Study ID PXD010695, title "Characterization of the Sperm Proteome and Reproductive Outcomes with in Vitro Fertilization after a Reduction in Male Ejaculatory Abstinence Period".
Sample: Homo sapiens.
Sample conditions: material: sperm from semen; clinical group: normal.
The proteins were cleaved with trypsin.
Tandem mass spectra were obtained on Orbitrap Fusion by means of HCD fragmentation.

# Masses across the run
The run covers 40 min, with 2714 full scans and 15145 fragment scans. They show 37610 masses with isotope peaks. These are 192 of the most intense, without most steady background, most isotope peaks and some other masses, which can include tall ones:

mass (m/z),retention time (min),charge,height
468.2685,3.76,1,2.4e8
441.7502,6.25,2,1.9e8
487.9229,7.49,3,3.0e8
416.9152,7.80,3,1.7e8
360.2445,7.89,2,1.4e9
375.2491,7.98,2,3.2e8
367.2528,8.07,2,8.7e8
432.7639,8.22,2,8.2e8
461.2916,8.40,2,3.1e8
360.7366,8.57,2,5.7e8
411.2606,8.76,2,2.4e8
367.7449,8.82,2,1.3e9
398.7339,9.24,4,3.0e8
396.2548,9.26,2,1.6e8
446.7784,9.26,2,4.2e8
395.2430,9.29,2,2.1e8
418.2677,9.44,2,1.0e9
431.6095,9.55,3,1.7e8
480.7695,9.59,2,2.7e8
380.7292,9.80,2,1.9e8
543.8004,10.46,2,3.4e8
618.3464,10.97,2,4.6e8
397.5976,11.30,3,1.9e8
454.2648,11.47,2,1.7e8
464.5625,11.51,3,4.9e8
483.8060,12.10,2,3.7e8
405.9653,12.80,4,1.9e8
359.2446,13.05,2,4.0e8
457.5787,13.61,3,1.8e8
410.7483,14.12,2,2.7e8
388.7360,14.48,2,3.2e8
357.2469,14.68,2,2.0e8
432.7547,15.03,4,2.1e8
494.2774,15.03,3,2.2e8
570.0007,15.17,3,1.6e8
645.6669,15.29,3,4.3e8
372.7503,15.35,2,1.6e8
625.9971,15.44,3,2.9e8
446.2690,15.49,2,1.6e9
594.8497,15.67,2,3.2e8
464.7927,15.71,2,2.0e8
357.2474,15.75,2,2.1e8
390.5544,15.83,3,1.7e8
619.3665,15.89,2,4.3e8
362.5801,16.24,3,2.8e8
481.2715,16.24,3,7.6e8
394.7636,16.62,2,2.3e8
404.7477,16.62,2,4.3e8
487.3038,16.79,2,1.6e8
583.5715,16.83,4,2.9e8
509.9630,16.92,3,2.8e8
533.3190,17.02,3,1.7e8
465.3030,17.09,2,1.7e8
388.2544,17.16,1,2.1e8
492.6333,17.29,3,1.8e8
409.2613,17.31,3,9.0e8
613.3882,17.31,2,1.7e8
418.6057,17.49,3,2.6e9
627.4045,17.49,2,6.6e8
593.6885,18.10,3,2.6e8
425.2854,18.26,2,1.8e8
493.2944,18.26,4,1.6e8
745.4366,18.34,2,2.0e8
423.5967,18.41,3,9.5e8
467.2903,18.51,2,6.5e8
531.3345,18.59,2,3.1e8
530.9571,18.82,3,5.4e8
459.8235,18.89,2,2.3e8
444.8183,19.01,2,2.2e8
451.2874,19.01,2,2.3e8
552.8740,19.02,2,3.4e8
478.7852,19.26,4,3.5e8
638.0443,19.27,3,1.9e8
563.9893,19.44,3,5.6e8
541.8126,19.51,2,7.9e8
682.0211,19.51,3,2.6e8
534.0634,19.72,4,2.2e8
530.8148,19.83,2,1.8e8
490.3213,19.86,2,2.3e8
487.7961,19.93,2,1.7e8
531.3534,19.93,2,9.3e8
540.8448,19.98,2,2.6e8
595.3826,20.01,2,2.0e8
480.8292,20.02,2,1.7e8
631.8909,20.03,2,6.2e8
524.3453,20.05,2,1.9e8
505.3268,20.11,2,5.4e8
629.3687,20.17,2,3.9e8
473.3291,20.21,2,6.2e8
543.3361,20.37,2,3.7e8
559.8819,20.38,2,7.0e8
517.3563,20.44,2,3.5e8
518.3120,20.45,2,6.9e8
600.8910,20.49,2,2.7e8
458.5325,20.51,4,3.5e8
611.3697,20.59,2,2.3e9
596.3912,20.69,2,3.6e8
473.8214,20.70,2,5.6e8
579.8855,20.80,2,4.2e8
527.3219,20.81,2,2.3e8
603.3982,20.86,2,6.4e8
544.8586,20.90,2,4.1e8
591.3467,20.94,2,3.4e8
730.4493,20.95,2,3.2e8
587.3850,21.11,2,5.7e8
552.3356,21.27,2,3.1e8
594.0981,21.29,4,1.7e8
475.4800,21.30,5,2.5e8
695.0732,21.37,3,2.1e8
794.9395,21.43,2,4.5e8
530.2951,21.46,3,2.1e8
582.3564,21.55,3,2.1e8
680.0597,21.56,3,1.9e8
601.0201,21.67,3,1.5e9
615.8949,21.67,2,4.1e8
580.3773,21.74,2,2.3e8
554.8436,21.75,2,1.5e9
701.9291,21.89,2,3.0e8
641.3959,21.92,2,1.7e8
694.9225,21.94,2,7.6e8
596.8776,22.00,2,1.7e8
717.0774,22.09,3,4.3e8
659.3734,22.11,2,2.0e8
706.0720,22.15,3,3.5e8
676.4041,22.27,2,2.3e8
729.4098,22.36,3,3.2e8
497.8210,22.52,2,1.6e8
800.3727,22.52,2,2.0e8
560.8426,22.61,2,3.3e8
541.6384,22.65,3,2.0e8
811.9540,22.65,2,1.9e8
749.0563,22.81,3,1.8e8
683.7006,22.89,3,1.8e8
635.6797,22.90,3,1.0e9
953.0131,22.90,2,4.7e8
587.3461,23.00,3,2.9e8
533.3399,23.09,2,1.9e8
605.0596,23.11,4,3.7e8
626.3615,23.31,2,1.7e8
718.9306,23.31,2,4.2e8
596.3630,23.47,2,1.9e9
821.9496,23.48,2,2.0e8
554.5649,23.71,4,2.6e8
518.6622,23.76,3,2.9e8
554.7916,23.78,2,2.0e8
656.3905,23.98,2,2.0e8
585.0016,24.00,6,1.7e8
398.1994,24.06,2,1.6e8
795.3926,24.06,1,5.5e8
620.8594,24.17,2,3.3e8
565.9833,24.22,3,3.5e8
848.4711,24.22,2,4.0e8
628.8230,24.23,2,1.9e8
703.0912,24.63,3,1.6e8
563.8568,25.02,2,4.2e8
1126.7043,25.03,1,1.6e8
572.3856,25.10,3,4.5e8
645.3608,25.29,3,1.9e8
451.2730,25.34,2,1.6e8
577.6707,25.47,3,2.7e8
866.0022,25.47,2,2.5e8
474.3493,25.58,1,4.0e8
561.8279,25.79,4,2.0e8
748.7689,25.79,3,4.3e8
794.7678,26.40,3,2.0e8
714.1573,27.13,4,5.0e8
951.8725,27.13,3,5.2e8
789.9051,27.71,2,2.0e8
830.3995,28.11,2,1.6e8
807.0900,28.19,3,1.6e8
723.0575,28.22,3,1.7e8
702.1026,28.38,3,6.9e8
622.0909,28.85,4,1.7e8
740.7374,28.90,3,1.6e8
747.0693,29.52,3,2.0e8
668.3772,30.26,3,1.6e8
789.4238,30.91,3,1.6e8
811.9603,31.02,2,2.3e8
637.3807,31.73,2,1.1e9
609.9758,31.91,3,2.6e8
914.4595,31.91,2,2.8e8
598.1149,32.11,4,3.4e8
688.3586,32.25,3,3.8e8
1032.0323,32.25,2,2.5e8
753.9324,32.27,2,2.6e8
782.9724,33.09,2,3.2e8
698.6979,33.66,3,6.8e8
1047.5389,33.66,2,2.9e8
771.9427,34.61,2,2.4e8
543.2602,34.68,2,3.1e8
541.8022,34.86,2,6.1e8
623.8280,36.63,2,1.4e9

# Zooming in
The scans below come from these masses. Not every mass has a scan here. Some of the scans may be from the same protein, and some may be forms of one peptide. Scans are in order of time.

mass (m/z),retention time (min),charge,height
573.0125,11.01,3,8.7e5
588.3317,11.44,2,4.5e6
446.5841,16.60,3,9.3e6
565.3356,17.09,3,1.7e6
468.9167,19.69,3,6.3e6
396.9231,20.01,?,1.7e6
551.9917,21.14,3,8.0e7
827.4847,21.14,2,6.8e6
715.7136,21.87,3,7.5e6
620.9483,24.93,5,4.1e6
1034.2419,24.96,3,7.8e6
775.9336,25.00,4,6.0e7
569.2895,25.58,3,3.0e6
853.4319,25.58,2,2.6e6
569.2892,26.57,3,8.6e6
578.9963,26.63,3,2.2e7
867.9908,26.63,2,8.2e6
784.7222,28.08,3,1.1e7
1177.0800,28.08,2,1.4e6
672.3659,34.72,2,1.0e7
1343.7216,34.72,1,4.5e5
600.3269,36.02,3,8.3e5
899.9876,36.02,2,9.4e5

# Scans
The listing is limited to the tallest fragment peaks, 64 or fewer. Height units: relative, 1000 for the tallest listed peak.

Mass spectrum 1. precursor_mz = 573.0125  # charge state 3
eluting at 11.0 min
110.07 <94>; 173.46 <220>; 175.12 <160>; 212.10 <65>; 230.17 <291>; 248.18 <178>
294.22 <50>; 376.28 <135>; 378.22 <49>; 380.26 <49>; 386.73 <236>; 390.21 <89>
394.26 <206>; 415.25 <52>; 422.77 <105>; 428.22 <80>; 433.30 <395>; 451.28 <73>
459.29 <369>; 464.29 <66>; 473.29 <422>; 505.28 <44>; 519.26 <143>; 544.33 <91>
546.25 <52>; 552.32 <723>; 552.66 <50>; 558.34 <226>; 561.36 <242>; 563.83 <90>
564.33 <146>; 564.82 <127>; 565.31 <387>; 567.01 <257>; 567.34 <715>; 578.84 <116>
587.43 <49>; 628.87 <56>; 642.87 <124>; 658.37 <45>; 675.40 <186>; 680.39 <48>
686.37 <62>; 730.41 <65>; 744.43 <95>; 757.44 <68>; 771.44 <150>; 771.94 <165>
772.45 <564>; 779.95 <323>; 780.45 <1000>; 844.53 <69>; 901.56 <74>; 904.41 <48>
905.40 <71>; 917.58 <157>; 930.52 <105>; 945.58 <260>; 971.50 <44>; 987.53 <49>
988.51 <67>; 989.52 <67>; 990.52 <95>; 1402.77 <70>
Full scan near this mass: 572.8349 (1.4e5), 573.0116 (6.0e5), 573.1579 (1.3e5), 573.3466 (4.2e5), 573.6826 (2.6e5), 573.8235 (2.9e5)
Rank 1: [TMT6plex]-K[TMT6plex]AEGTPNQGK[TMT6plex]
How sure: 0.99
Alternatives: none
From: Ribosome-binding protein 1 (RRBP1, Q9P2E9)
Peaks accounted for: 376.28 y1, 433.30 y2, 561.36 y3, 675.40 y4, 772.45 y5, 386.73 y5(2+), 930.52 y7, 587.43 b1, 294.22 b1(2+), 394.26 b3(2+), 844.53 b4, 422.77 b4(2+), 945.58 b5, 473.29 b5(2+), 578.84 b7(2+), 642.87 b8(2+), 544.33 y3-NH3, 658.37 y4-NH3, 378.22 y5-NH3(2+), 464.29 b5-H2O(2+), 917.58 a5, 567.01 precursor-H2O(3+), 567.34 precursor-NH3(3+), 212.10 internal PN, 230.17 whole tag

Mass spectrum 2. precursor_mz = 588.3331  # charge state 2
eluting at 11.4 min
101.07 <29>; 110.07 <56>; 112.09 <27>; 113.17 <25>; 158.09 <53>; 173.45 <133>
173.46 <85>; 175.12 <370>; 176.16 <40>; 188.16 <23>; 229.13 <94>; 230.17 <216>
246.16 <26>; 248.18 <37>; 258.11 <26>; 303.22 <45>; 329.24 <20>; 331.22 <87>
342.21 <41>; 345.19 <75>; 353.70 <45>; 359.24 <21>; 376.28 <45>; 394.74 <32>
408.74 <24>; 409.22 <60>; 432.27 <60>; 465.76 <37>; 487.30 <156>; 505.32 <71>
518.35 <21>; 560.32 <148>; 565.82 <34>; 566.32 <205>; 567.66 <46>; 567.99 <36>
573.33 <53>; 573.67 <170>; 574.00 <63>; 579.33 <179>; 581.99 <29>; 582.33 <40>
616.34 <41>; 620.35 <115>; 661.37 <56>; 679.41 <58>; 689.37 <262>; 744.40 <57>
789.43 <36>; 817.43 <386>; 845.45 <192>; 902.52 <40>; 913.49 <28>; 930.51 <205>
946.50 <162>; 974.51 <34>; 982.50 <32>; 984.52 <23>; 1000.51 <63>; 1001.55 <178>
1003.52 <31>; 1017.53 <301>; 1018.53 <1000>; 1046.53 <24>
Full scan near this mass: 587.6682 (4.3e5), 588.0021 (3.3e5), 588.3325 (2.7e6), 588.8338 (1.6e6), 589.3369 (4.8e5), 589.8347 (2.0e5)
Rank 1: [TMT6plex]-TTQEQLAR
How sure: 0.99
Alternatives: none
From: Ribosome-binding protein 1 (RRBP1, Q9P2E9)
Peaks accounted for: 175.12 y1, 246.16 y2, 359.24 y3, 487.30 y4, 616.34 y5, 744.40 y6, 845.45 y7, 331.22 b1, 432.27 b2, 560.32 b3, 689.37 b4, 817.43 b5, 930.51 b6, 1001.55 b7, 158.09 y1-NH3, 229.13 y2-NH3, 342.21 y3-NH3, 913.49 b6-NH3, 984.52 b7-NH3, 303.22 a1, 661.37 a4, 789.43 a5, 579.33 precursor-H2O(2+), 258.11 internal QE, 101.07 imm Q, 112.09 imm R-NH3, 230.17 whole tag

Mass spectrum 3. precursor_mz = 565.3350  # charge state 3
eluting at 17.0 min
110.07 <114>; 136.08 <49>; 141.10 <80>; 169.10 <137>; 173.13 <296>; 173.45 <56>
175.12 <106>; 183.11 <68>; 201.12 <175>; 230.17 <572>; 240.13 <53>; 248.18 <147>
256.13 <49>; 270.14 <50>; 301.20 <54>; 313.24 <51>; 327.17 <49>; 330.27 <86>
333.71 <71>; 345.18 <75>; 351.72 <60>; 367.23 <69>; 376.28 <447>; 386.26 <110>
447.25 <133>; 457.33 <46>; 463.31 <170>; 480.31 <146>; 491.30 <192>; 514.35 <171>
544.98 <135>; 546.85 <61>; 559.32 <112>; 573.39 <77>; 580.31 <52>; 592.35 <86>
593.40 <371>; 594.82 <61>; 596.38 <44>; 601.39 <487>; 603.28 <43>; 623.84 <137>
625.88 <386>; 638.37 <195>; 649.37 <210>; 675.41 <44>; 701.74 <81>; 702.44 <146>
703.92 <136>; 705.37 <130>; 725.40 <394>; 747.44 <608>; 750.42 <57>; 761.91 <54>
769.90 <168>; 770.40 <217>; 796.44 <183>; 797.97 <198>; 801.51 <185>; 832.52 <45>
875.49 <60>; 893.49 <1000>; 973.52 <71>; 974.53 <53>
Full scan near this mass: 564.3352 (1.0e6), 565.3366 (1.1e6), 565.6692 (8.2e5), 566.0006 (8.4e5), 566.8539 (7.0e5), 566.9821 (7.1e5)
Rank 1: VTSGVK[TMT6plex]PASFDK[TMT6plex]
How sure: 0.99
Alternatives: none
From: Serine/threonine-protein kinase WNK1 (WNK1, Q9H4A3)
Peaks accounted for: 376.28 y1, 491.30 y2, 638.37 y3, 725.40 y4, 796.44 y5, 893.49 y6, 447.25 y6(2+), 625.88 y7(2+), 675.41 y8(2+), 703.92 y9(2+), 747.44 y10(2+), 797.97 y11(2+), 201.12 b2, 345.18 b4, 801.51 b6, 875.49 y6-H2O, 183.11 b2-H2O, 270.14 b3-H2O, 327.17 b4-H2O, 173.13 a2, 141.10 internal PA-CO, 169.10 internal PA, 256.13 internal PAS, 457.33 internal VK[TMT6plex], 514.35 internal GVK[TMT6plex], 601.39 internal SGVK[TMT6plex], 230.17 whole tag

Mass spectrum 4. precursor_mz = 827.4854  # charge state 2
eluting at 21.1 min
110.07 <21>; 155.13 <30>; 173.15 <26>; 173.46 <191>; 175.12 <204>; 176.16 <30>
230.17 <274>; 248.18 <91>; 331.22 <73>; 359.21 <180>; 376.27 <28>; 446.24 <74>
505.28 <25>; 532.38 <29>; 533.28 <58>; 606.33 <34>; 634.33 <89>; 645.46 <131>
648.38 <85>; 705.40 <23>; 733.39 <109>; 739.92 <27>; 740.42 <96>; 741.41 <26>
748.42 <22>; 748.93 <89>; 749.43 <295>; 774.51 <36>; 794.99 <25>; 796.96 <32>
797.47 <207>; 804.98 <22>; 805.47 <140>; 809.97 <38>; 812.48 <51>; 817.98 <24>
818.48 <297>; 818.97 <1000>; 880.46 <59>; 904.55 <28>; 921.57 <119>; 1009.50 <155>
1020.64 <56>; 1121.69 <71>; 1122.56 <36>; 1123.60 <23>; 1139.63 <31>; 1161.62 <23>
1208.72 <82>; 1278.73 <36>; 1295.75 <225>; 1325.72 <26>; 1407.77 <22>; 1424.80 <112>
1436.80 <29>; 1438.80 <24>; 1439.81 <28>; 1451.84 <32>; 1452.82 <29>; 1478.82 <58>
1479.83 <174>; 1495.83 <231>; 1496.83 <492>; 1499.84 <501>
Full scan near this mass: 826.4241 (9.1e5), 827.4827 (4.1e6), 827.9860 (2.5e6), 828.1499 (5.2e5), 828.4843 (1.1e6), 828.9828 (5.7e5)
Rank 1: [TMT6plex]-ESSTVFELK[TMT6plex]R
How sure: 0.99
Alternatives: none
From: Elongin-B (ELOB, Q15370)
Peaks accounted for: 175.12 y1, 532.38 y2, 645.46 y3, 774.51 y4, 921.57 y5, 1020.64 y6, 1121.69 y7, 1208.72 y8, 1295.75 y9, 648.38 y9(2+), 359.21 b1, 446.24 b2, 533.28 b3, 634.33 b4, 733.39 b5, 880.46 b6, 1009.50 b7, 740.42 b9(2+), 904.55 y5-NH3, 1278.73 y9-NH3, 331.22 a1, 505.28 a3, 606.33 a4, 705.40 a5, 818.48 precursor-H2O(2+), 818.97 precursor-NH3(2+), 230.17 whole tag

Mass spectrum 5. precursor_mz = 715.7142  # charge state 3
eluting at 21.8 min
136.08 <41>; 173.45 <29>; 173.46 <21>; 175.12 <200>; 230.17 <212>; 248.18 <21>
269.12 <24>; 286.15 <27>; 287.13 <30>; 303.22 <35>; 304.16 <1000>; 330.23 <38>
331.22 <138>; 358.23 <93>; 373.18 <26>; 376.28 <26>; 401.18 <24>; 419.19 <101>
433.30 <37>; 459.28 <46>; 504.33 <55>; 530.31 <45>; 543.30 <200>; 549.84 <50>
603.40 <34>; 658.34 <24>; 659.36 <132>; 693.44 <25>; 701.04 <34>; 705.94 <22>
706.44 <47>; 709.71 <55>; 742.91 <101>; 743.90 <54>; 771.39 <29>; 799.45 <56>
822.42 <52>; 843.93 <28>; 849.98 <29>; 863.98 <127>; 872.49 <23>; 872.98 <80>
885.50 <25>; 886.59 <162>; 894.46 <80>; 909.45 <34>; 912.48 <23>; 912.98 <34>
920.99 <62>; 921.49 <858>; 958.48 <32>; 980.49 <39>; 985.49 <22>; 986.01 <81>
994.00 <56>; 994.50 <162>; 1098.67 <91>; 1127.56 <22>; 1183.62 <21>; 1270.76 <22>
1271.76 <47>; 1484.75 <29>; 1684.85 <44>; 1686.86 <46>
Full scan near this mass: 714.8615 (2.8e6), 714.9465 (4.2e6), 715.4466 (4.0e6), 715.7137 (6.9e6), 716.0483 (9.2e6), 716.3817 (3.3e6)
Rank 1: [TMT6plex]-QTAEYSAFK[TMT6plex]LEN[Deamidated]ER
How sure: 0.99
Alternatives: none
From: Outer dense fiber protein 2 (ODF2, Q5BJF6)
Peaks accounted for: 175.12 y1, 304.16 y2, 419.19 y3, 743.90 y10(2+), 1686.86 y12, 843.93 y12(2+), 894.46 y13(2+), 358.23 b1, 459.28 b2, 530.31 b3, 659.36 b4, 822.42 b5, 909.45 b6, 980.49 b7, 1127.56 b8, 742.91 b9(2+), 799.45 b10(2+), 863.98 b11(2+), 921.49 b12(2+), 986.01 b13(2+), 286.15 y2-H2O, 287.13 y2-NH3, 401.18 y3-H2O, 912.48 b12-H2O(2+), 912.98 b12-NH3(2+), 330.23 a1, 709.71 precursor-H2O(3+), 136.08 imm Y, 230.17 whole tag

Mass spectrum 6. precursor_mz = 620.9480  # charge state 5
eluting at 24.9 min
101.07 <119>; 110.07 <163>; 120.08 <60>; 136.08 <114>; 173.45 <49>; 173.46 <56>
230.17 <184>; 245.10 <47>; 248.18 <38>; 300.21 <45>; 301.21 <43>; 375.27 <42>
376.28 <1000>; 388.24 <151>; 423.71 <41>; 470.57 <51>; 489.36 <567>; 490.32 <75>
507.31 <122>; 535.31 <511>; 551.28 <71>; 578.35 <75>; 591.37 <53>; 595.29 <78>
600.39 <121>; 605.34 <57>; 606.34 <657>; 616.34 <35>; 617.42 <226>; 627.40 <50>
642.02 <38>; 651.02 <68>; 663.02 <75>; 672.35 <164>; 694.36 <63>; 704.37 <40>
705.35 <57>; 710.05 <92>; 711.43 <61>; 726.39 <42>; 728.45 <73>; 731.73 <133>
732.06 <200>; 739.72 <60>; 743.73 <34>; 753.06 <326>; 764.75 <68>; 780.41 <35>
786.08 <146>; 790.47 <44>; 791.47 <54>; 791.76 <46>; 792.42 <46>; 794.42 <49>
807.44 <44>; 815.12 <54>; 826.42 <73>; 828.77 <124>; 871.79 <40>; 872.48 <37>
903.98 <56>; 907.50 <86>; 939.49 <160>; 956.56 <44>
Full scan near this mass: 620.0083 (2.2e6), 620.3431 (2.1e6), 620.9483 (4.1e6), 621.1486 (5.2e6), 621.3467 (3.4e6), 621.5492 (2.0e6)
Rank 1: [TMT6plex]-ASFAPM[Oxidation]EDK[TMT6plex]LNQAHLEVQQLK[TMT6plex]
How sure: 0.99
Alternatives: none
From: Outer dense fiber protein 2 (ODF2, Q5BJF6)
Peaks accounted for: 376.28 y1, 489.36 y2, 617.42 y3, 301.21 b1, 388.24 b2, 535.31 b3, 606.34 b4, 726.39 b9(2+), 903.98 b12(2+), 939.49 b13(2+), 672.35 b14(3+), 710.05 b15(3+), 753.06 b16(3+), 786.08 b17(3+), 828.77 b18(3+), 600.39 y3-NH3, 728.45 y4-NH3, 956.56 y6-NH3, 507.31 a3, 578.35 a4, 245.10 internal PM[Oxidation], 101.07 imm Q, 110.07 imm H, 120.08 imm F, 230.17 whole tag

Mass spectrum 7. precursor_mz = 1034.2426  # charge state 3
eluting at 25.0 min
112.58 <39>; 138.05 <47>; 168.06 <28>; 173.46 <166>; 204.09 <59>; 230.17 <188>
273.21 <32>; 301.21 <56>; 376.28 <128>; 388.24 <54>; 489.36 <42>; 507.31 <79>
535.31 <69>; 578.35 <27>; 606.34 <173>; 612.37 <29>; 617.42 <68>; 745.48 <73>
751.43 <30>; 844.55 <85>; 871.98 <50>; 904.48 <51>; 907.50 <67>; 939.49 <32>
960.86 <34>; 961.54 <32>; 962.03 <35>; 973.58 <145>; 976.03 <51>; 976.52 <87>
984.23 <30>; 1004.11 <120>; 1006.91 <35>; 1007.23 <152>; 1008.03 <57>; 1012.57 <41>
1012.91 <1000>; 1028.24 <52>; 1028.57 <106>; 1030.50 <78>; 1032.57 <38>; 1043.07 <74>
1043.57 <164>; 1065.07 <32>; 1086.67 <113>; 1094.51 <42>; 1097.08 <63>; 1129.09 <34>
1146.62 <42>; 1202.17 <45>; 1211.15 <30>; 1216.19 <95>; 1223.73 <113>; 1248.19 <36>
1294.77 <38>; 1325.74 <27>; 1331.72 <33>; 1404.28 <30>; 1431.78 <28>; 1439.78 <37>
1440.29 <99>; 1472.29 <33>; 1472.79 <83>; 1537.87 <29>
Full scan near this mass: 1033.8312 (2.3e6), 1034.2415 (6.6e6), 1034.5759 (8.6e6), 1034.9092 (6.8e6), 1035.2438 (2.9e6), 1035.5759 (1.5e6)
The same neutral mass as scan 6, in a different charge state and at about the same time. Shared peaks include that scan's b1, b2, b3, b4, b13(2+), y1, y2 and y3.
Rank 1: [TMT6plex]-ASFAPM[Oxidation]EDK[TMT6plex]LNQAHLEVQQLK[TMT6plex]
How sure: 0.99
Alternatives: none
From: Outer dense fiber protein 2 (ODF2, Q5BJF6)
Peaks accounted for: 376.28 y1, 489.36 y2, 617.42 y3, 745.48 y4, 844.55 y5, 973.58 y6, 1086.67 y7, 1223.73 y8, 612.37 y8(2+), 1294.77 y9, 1004.11 y13(2+), 1248.19 y17(2+), 301.21 b1, 388.24 b2, 535.31 b3, 606.34 b4, 1094.51 b8, 939.49 b13(2+), 1008.03 b14(2+), 1129.09 b16(2+), 1216.19 y17-CH4SO(2+), 1030.50 b8-CH4SO, 273.21 a1, 507.31 a3, 578.35 a4, 1012.91 precursor-CH4SO(3+), 1028.24 precursor-H2O(3+), 1028.57 precursor-NH3(3+), 230.17 whole tag

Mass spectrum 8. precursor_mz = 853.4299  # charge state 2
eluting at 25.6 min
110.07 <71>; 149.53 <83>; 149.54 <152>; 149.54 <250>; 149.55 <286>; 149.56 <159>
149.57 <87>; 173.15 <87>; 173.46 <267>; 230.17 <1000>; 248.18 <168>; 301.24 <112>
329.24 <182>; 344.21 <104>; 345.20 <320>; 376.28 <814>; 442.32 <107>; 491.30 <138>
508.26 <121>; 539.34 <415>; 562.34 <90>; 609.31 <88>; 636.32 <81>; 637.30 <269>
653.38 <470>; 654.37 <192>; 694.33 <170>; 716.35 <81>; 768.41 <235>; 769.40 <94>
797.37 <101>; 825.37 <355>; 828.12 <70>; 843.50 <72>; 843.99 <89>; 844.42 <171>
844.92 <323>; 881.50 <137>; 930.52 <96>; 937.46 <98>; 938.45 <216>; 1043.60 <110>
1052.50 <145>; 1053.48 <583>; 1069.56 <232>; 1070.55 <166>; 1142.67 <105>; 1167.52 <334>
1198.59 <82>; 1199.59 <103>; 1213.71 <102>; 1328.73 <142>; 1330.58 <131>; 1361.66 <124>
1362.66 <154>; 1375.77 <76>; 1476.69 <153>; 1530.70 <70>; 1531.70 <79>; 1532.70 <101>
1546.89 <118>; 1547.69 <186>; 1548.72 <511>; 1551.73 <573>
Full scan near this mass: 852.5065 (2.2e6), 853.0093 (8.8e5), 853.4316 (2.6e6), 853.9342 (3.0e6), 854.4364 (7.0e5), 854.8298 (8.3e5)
Rank 1: [TMT6plex]-N[Deamidated]YEGMIDNYK[TMT6plex]
How sure: 0.99
Alternatives: none
From: Outer dense fiber protein 2 (ODF2, Q5BJF6)
Peaks accounted for: 376.28 y1, 539.34 y2, 653.38 y3, 768.41 y4, 881.50 y5, 1069.56 y7, 1198.59 y8, 1361.66 y9, 345.20 b1, 508.26 b2, 637.30 b3, 694.33 b4, 825.37 b5, 938.45 b6, 1053.48 b7, 1167.52 b8, 1330.58 b9, 609.31 a3, 797.37 a5, 844.42 precursor-H2O(2+), 844.92 precursor-NH3(2+), 230.17 whole tag, 1199.59 y8 isotope, 1362.66 y9 isotope

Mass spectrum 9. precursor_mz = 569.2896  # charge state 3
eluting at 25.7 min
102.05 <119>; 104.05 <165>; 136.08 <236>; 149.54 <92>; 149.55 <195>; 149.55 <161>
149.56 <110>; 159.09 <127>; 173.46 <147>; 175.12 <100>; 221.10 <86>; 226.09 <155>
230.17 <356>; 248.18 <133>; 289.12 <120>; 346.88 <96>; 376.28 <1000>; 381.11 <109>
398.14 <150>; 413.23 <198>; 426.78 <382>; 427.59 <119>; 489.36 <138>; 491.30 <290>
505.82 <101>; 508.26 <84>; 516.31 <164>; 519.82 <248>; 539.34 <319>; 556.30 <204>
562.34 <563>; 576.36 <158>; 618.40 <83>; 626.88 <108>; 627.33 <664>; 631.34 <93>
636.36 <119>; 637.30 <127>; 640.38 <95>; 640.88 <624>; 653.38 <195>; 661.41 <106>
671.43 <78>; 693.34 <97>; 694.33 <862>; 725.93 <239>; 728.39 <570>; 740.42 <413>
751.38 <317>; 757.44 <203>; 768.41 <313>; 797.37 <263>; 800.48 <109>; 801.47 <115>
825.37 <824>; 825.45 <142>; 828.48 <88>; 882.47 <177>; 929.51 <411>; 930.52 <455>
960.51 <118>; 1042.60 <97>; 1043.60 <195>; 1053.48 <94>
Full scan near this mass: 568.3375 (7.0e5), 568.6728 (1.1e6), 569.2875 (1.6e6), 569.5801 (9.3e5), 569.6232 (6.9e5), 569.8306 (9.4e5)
Same neutral mass as scan 8, in a different charge state and at about the same time. Shared peaks include that scan's b3, b4, b5, b7, y1, y2, y3 and y4.
Rank 1: [TMT6plex]-N[Deamidated]YEGMIDNYK[TMT6plex]
How sure: 0.98
Alternatives: none
From: Outer dense fiber protein 2 (ODF2, Q5BJF6)
Peaks accounted for: 376.28 y1, 539.34 y2, 653.38 y3, 768.41 y4, 508.26 b2, 637.30 b3, 694.33 b4, 825.37 b5, 1053.48 b7, 636.36 y3-NH3, 751.38 y4-NH3, 797.37 a5, 102.05 imm E, 104.05 imm M, 136.08 imm Y, 230.17 whole tag

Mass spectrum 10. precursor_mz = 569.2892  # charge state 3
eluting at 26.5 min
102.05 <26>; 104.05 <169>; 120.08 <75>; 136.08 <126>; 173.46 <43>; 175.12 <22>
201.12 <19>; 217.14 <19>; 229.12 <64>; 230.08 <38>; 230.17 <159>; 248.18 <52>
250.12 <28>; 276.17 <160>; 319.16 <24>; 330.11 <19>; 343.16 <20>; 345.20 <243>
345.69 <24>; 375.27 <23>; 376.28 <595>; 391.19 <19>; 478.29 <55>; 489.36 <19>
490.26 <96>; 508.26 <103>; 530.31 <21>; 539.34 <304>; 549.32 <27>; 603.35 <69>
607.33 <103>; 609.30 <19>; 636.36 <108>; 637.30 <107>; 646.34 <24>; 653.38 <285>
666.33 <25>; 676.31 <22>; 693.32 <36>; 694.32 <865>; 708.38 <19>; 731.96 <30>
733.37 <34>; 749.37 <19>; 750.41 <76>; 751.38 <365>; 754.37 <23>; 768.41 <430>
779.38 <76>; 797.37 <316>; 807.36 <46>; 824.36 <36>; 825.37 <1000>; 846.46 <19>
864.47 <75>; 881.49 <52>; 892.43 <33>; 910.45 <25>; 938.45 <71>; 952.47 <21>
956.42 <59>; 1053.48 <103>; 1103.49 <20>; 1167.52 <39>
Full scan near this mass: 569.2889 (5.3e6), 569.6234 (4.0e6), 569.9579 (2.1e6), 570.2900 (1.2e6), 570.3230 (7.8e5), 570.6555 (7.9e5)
The same neutral mass as scan 8, at another charge. Shared peaks include scan 8's b6, b7, b8, y1, y2, y3, y4 and y5.
Rank 1: [TMT6plex]-N[Deamidated]YEGMIDNYK[TMT6plex]
How sure: 0.99
Alternatives: none
From: Outer dense fiber protein 2 (ODF2, Q5BJF6)
Peaks accounted for: 376.28 y1, 539.34 y2, 653.38 y3, 768.41 y4, 881.49 y5, 345.20 b1, 508.26 b2, 637.30 b3, 694.32 b4, 825.37 b5, 938.45 b6, 1053.48 b7, 1167.52 b8, 636.36 y3-NH3, 751.38 y4-NH3, 864.47 y5-NH3, 676.31 b4-H2O, 807.36 b5-H2O, 609.30 a3, 666.33 a4, 797.37 a5, 910.45 a6, 201.12 internal ID-CO, 229.12 internal ID, 230.08 internal DN, 343.16 internal IDN, 102.05 imm E, 104.05 imm M, 136.08 imm Y, 230.17 whole tag

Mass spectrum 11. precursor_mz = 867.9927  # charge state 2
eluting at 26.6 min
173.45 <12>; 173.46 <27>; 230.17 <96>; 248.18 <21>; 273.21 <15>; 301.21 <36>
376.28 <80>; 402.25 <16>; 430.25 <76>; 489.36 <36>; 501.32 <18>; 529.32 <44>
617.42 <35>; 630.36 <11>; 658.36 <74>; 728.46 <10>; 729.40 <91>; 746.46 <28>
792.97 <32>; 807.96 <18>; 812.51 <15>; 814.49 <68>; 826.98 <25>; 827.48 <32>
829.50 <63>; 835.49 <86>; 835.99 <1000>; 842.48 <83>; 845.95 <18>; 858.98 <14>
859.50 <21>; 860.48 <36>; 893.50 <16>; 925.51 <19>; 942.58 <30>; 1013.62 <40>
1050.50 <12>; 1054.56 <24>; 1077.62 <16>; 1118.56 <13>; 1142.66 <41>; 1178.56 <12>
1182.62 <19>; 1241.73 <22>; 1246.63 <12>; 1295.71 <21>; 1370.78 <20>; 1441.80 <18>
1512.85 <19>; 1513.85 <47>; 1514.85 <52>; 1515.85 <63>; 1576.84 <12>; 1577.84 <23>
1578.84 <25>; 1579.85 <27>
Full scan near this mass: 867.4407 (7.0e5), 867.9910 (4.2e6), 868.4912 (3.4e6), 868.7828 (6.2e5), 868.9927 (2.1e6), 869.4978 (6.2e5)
Rank 1: [TMT6plex]-AEVEAIM[Oxidation]EQLK[TMT6plex]
How sure: 0.99
Alternatives: none
From: Outer dense fiber protein 2 (ODF2, Q5BJF6)
Peaks accounted for: 376.28 y1, 489.36 y2, 617.42 y3, 746.46 y4, 893.50 y5, 1077.62 y7, 301.21 b1, 430.25 b2, 529.32 b3, 658.36 b4, 729.40 b5, 842.48 b6, 1118.56 b8, 1246.63 b9, 728.46 y4-H2O, 829.50 y5-CH4SO, 942.58 y6-CH4SO, 1013.62 y7-CH4SO, 1142.66 y8-CH4SO, 1241.73 y9-CH4SO, 1370.78 y10-CH4SO, 1054.56 b8-CH4SO, 1182.62 b9-CH4SO, 1295.71 b10-CH4SO, 273.21 a1, 402.25 a2, 501.32 a3, 630.36 a4, 814.49 a6, 835.99 precursor-CH4SO(2+), 858.98 precursor-H2O(2+), 230.17 whole tag

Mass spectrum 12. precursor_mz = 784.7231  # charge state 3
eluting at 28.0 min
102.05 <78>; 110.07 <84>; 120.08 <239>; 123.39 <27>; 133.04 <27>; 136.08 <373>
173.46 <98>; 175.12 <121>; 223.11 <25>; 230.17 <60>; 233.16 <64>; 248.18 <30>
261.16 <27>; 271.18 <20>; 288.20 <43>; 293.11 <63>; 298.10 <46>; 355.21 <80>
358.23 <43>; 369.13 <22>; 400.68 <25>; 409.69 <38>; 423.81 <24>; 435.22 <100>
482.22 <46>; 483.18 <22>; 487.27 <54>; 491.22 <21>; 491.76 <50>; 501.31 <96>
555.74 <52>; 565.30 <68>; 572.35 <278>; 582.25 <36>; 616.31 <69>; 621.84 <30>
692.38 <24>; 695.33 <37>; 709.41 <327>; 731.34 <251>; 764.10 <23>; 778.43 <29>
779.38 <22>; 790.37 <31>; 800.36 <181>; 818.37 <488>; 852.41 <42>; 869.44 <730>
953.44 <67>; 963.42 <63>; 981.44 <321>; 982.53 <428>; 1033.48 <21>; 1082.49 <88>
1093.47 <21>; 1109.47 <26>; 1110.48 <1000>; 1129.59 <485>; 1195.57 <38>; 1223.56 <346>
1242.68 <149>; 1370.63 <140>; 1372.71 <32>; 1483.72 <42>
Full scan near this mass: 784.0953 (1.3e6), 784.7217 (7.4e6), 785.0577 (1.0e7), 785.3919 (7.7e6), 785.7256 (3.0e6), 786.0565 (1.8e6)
Rank 1: [TMT6plex]-QEEDSYEIFIC[Carbamidomethyl]HANVIR
How sure: 0.99
Alternatives: none
From: Serine/threonine-protein phosphatase PGAM5, mitochondrial (PGAM5, Q96HS1)
Peaks accounted for: 175.12 y1, 288.20 y2, 501.31 y4, 572.35 y5, 709.41 y6, 355.21 y6(2+), 869.44 y7, 435.22 y7(2+), 982.53 y8, 491.76 y8(2+), 1129.59 y9, 565.30 y9(2+), 1242.68 y10, 621.84 y10(2+), 358.23 b1, 487.27 b2, 616.31 b3, 731.34 b4, 818.37 b5, 981.44 b6, 1110.48 b7, 1223.56 b8, 1370.63 b9, 1483.72 b10, 271.18 y2-NH3, 692.38 y6-NH3, 852.41 y7-NH3, 800.36 b5-H2O, 963.42 b6-H2O, 790.37 a5, 953.44 a6, 1082.49 a7, 1195.57 a8, 233.16 internal IF-CO, 261.16 internal IF, 293.11 internal YE, 298.10 internal C[Carbamidomethyl]H, 369.13 internal C[Carbamidomethyl]HA, 482.22 internal IC[Carbamidomethyl]HA, 483.18 internal C[Carbamidomethyl]HAN, 102.05 imm E, 110.07 imm H, 120.08 imm F, 133.04 imm C(cam), 136.08 imm Y, 230.17 whole tag

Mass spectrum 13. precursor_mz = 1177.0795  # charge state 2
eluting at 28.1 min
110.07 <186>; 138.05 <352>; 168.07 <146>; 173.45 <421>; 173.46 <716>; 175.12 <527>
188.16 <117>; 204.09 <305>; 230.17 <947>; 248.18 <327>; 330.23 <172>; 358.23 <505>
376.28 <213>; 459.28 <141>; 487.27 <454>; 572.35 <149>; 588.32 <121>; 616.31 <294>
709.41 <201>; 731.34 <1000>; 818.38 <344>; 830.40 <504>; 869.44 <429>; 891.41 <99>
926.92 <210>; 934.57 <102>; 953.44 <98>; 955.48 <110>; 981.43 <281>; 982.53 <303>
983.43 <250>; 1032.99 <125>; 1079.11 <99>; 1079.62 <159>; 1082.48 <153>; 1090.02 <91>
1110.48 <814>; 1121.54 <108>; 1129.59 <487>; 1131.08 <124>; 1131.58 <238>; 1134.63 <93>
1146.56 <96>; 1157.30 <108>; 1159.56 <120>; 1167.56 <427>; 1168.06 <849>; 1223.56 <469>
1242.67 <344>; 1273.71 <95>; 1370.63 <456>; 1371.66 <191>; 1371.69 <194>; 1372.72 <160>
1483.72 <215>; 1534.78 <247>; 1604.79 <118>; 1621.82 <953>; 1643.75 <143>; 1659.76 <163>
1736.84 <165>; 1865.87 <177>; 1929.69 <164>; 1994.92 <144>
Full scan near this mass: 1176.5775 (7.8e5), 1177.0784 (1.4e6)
Rank 1: [TMT6plex]-QEEDSYEIFIC[Carbamidomethyl]HANVIR selected as M+1
How sure: 0.99
Alternatives: none
From: Serine/threonine-protein phosphatase PGAM5, mitochondrial (PGAM5, Q96HS1)
Peaks accounted for: 175.12 y1, 572.35 y5, 709.41 y6, 869.44 y7, 982.53 y8, 1129.59 y9, 1242.67 y10, 1534.78 y12, 1621.82 y13, 1736.84 y14, 1865.87 y15, 1994.92 y16, 358.23 b1, 487.27 b2, 616.31 b3, 731.34 b4, 818.38 b5, 981.43 b6, 1110.48 b7, 1223.56 b8, 1370.63 b9, 1483.72 b10, 1643.75 b11, 983.43 b14(2+), 1032.99 b15(2+), 1604.79 y13-NH3, 330.23 a1, 459.28 a2, 588.32 a3, 953.44 a6, 1082.48 a7, 1167.56 precursor-H2O(2+), 1168.06 precursor-NH3(2+), 110.07 imm H, 230.17 whole tag

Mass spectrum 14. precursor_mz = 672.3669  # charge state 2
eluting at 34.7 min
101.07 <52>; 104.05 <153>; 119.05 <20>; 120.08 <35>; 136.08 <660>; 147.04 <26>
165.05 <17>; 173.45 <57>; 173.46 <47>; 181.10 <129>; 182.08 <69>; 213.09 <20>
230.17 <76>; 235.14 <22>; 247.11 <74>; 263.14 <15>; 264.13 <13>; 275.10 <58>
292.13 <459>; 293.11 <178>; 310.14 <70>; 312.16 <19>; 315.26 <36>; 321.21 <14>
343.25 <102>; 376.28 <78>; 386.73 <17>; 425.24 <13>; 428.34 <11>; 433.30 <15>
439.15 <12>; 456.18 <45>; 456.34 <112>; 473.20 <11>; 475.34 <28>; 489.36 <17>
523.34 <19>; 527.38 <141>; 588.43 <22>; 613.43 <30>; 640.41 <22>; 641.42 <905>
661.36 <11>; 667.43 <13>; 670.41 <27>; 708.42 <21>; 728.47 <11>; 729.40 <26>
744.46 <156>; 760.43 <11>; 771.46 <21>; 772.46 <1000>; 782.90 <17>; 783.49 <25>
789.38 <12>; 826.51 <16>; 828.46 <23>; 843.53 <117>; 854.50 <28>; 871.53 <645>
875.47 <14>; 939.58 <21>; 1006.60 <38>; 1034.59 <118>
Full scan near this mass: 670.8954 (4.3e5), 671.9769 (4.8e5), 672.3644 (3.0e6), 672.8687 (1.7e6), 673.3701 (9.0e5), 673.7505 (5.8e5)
Rank 1: [TMT6plex]-LLANMVYQY
How sure: 0.99
Alternatives: none
From: Proteasome subunit beta type-5 (PSMB5, P28074)
Peaks accounted for: 182.08 y1, 310.14 y2, 473.20 y3, 343.25 b1, 456.34 b2, 527.38 b3, 641.42 b4, 772.46 b5, 871.53 b6, 1034.59 b7, 292.13 y2-H2O, 293.11 y2-NH3, 456.18 y3-NH3, 854.50 b6-NH3, 315.26 a1, 428.34 a2, 613.43 a4, 744.46 a5, 843.53 a6, 1006.60 a7, 235.14 internal VY-CO, 263.14 internal VY, 101.07 imm Q, 104.05 imm M, 136.08 imm Y, 230.17 whole tag

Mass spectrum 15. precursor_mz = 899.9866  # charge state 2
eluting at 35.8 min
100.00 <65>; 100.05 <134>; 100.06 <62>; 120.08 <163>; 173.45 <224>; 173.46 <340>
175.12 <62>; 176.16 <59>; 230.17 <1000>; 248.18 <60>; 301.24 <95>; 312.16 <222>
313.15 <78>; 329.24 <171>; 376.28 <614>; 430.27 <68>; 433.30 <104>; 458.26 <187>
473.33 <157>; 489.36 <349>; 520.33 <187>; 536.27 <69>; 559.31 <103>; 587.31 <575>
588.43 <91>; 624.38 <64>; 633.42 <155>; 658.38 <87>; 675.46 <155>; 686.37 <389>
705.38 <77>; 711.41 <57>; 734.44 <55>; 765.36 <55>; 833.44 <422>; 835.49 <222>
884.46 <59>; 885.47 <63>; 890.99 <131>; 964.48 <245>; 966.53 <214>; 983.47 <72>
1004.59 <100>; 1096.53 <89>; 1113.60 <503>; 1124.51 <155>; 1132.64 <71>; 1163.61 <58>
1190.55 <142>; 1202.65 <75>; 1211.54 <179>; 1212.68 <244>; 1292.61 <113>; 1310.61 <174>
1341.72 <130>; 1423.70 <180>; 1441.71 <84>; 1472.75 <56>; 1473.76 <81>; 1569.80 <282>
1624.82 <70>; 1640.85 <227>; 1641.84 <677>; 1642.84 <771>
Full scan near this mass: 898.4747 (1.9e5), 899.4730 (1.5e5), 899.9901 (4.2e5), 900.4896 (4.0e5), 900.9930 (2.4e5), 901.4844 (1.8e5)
Rank 1: [TMT6plex]-PMEVFMC[Carbamidomethyl]SVLK[TMT6plex]
How sure: 0.99
Alternatives: none
From: Small COPII coat GTPase SAR1A (SAR1A, Q9NR31)
Peaks accounted for: 376.28 y1, 489.36 y2, 588.43 y3, 675.46 y4, 835.49 y5, 966.53 y6, 1113.60 y7, 1212.68 y8, 1341.72 y9, 1472.75 y10, 458.26 b2, 587.31 b3, 686.37 b4, 833.44 b5, 964.48 b6, 1124.51 b7, 1211.54 b8, 1310.61 b9, 1423.70 b10, 1292.61 b9-H2O, 430.27 a2, 559.31 a3, 658.38 a4, 890.99 precursor-H2O(2+), 120.08 imm F, 230.17 whole tag, 1473.76 y10 isotope

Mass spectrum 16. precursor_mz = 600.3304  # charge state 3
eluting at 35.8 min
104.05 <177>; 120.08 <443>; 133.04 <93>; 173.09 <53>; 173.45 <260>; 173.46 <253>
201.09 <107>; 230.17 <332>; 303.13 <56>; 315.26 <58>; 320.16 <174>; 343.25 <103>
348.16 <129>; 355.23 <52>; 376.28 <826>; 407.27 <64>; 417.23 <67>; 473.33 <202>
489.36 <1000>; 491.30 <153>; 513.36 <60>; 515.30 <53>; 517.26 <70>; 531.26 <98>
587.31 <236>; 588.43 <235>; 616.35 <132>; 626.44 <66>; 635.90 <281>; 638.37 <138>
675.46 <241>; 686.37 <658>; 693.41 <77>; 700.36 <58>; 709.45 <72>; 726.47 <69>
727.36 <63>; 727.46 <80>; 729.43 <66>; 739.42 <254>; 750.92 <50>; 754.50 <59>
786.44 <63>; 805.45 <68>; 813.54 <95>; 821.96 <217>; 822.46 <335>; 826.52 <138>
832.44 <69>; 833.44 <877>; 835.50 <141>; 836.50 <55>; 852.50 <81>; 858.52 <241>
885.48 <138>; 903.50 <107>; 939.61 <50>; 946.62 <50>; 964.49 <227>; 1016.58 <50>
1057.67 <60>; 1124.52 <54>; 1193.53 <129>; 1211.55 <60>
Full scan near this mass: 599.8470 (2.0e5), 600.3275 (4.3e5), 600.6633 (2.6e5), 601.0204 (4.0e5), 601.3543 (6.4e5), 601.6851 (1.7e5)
Same neutral mass as scan 15, in a different charge state and at about the same time. Shared peaks include that scan's b5, b6, b7, b8, y1, y2, y3 and y4.
Rank 1: [TMT6plex]-PMEVFMC[Carbamidomethyl]SVLK[TMT6plex]
How sure: 0.99
Alternatives: none
From: Small COPII coat GTPase SAR1A (SAR1A, Q9NR31)
Peaks accounted for: 376.28 y1, 489.36 y2, 588.43 y3, 675.46 y4, 587.31 b3, 686.37 b4, 833.44 b5, 964.49 b6, 1124.52 b7, 1211.55 b8, 1193.53 b8-H2O, 805.45 a5, 104.05 imm M, 120.08 imm F, 133.04 imm C(cam), 230.17 whole tag

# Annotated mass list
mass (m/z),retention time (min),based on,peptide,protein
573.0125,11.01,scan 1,[TMT6plex]-K[TMT6plex]AEGTPNQGK[TMT6plex],RRBP1
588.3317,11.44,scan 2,[TMT6plex]-TTQEQLAR,RRBP1
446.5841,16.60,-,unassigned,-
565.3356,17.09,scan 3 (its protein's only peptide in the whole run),VTSGVK[TMT6plex]PASFDK[TMT6plex],WNK1 (rests on one peptide)
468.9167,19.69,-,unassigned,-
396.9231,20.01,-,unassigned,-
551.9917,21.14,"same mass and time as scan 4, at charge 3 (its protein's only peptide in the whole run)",[TMT6plex]-ESSTVFELK[TMT6plex]R,ELOB (rests on one peptide)
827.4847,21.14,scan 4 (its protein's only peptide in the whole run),[TMT6plex]-ESSTVFELK[TMT6plex]R,ELOB (rests on one peptide)
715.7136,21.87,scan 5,[TMT6plex]-QTAEYSAFK[TMT6plex]LEN[Deamidated]ER,ODF2
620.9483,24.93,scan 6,[TMT6plex]-ASFAPM[Oxidation]EDK[TMT6plex]LNQAHLEVQQLK[TMT6plex],ODF2
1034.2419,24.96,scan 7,[TMT6plex]-ASFAPM[Oxidation]EDK[TMT6plex]LNQAHLEVQQLK[TMT6plex],ODF2
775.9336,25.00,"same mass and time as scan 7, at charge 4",[TMT6plex]-ASFAPM[Oxidation]EDK[TMT6plex]LNQAHLEVQQLK[TMT6plex],ODF2
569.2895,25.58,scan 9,[TMT6plex]-N[Deamidated]YEGMIDNYK[TMT6plex],ODF2
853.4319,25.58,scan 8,[TMT6plex]-N[Deamidated]YEGMIDNYK[TMT6plex],ODF2
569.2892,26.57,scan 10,[TMT6plex]-N[Deamidated]YEGMIDNYK[TMT6plex],ODF2
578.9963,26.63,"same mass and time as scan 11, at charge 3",[TMT6plex]-AEVEAIM[Oxidation]EQLK[TMT6plex],ODF2
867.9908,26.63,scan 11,[TMT6plex]-AEVEAIM[Oxidation]EQLK[TMT6plex],ODF2
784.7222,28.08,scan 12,[TMT6plex]-QEEDSYEIFIC[Carbamidomethyl]HANVIR,PGAM5
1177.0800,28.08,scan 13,[TMT6plex]-QEEDSYEIFIC[Carbamidomethyl]HANVIR selected as M+1,PGAM5
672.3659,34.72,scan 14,[TMT6plex]-LLANMVYQY,PSMB5
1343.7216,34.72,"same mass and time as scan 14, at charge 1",[TMT6plex]-LLANMVYQY,PSMB5
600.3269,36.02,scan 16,[TMT6plex]-PMEVFMC[Carbamidomethyl]SVLK[TMT6plex],SAR1A
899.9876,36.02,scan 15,[TMT6plex]-PMEVFMC[Carbamidomethyl]SVLK[TMT6plex],SAR1A

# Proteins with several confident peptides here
- Scans 1 and 2: 2 peptides of Ribosome-binding protein 1 (RRBP1, Q9P2E9). These scans cover residues 221-230 and 1376-1383 of its 1410 residues.
- Scans 5, 6, 7, 8, 9, 10 and 11: 4 peptides of Outer dense fiber protein 2 (ODF2, Q5BJF6). These scans cover residues 379-389, 497-510, 513-533 and 538-547 of its 829 residues.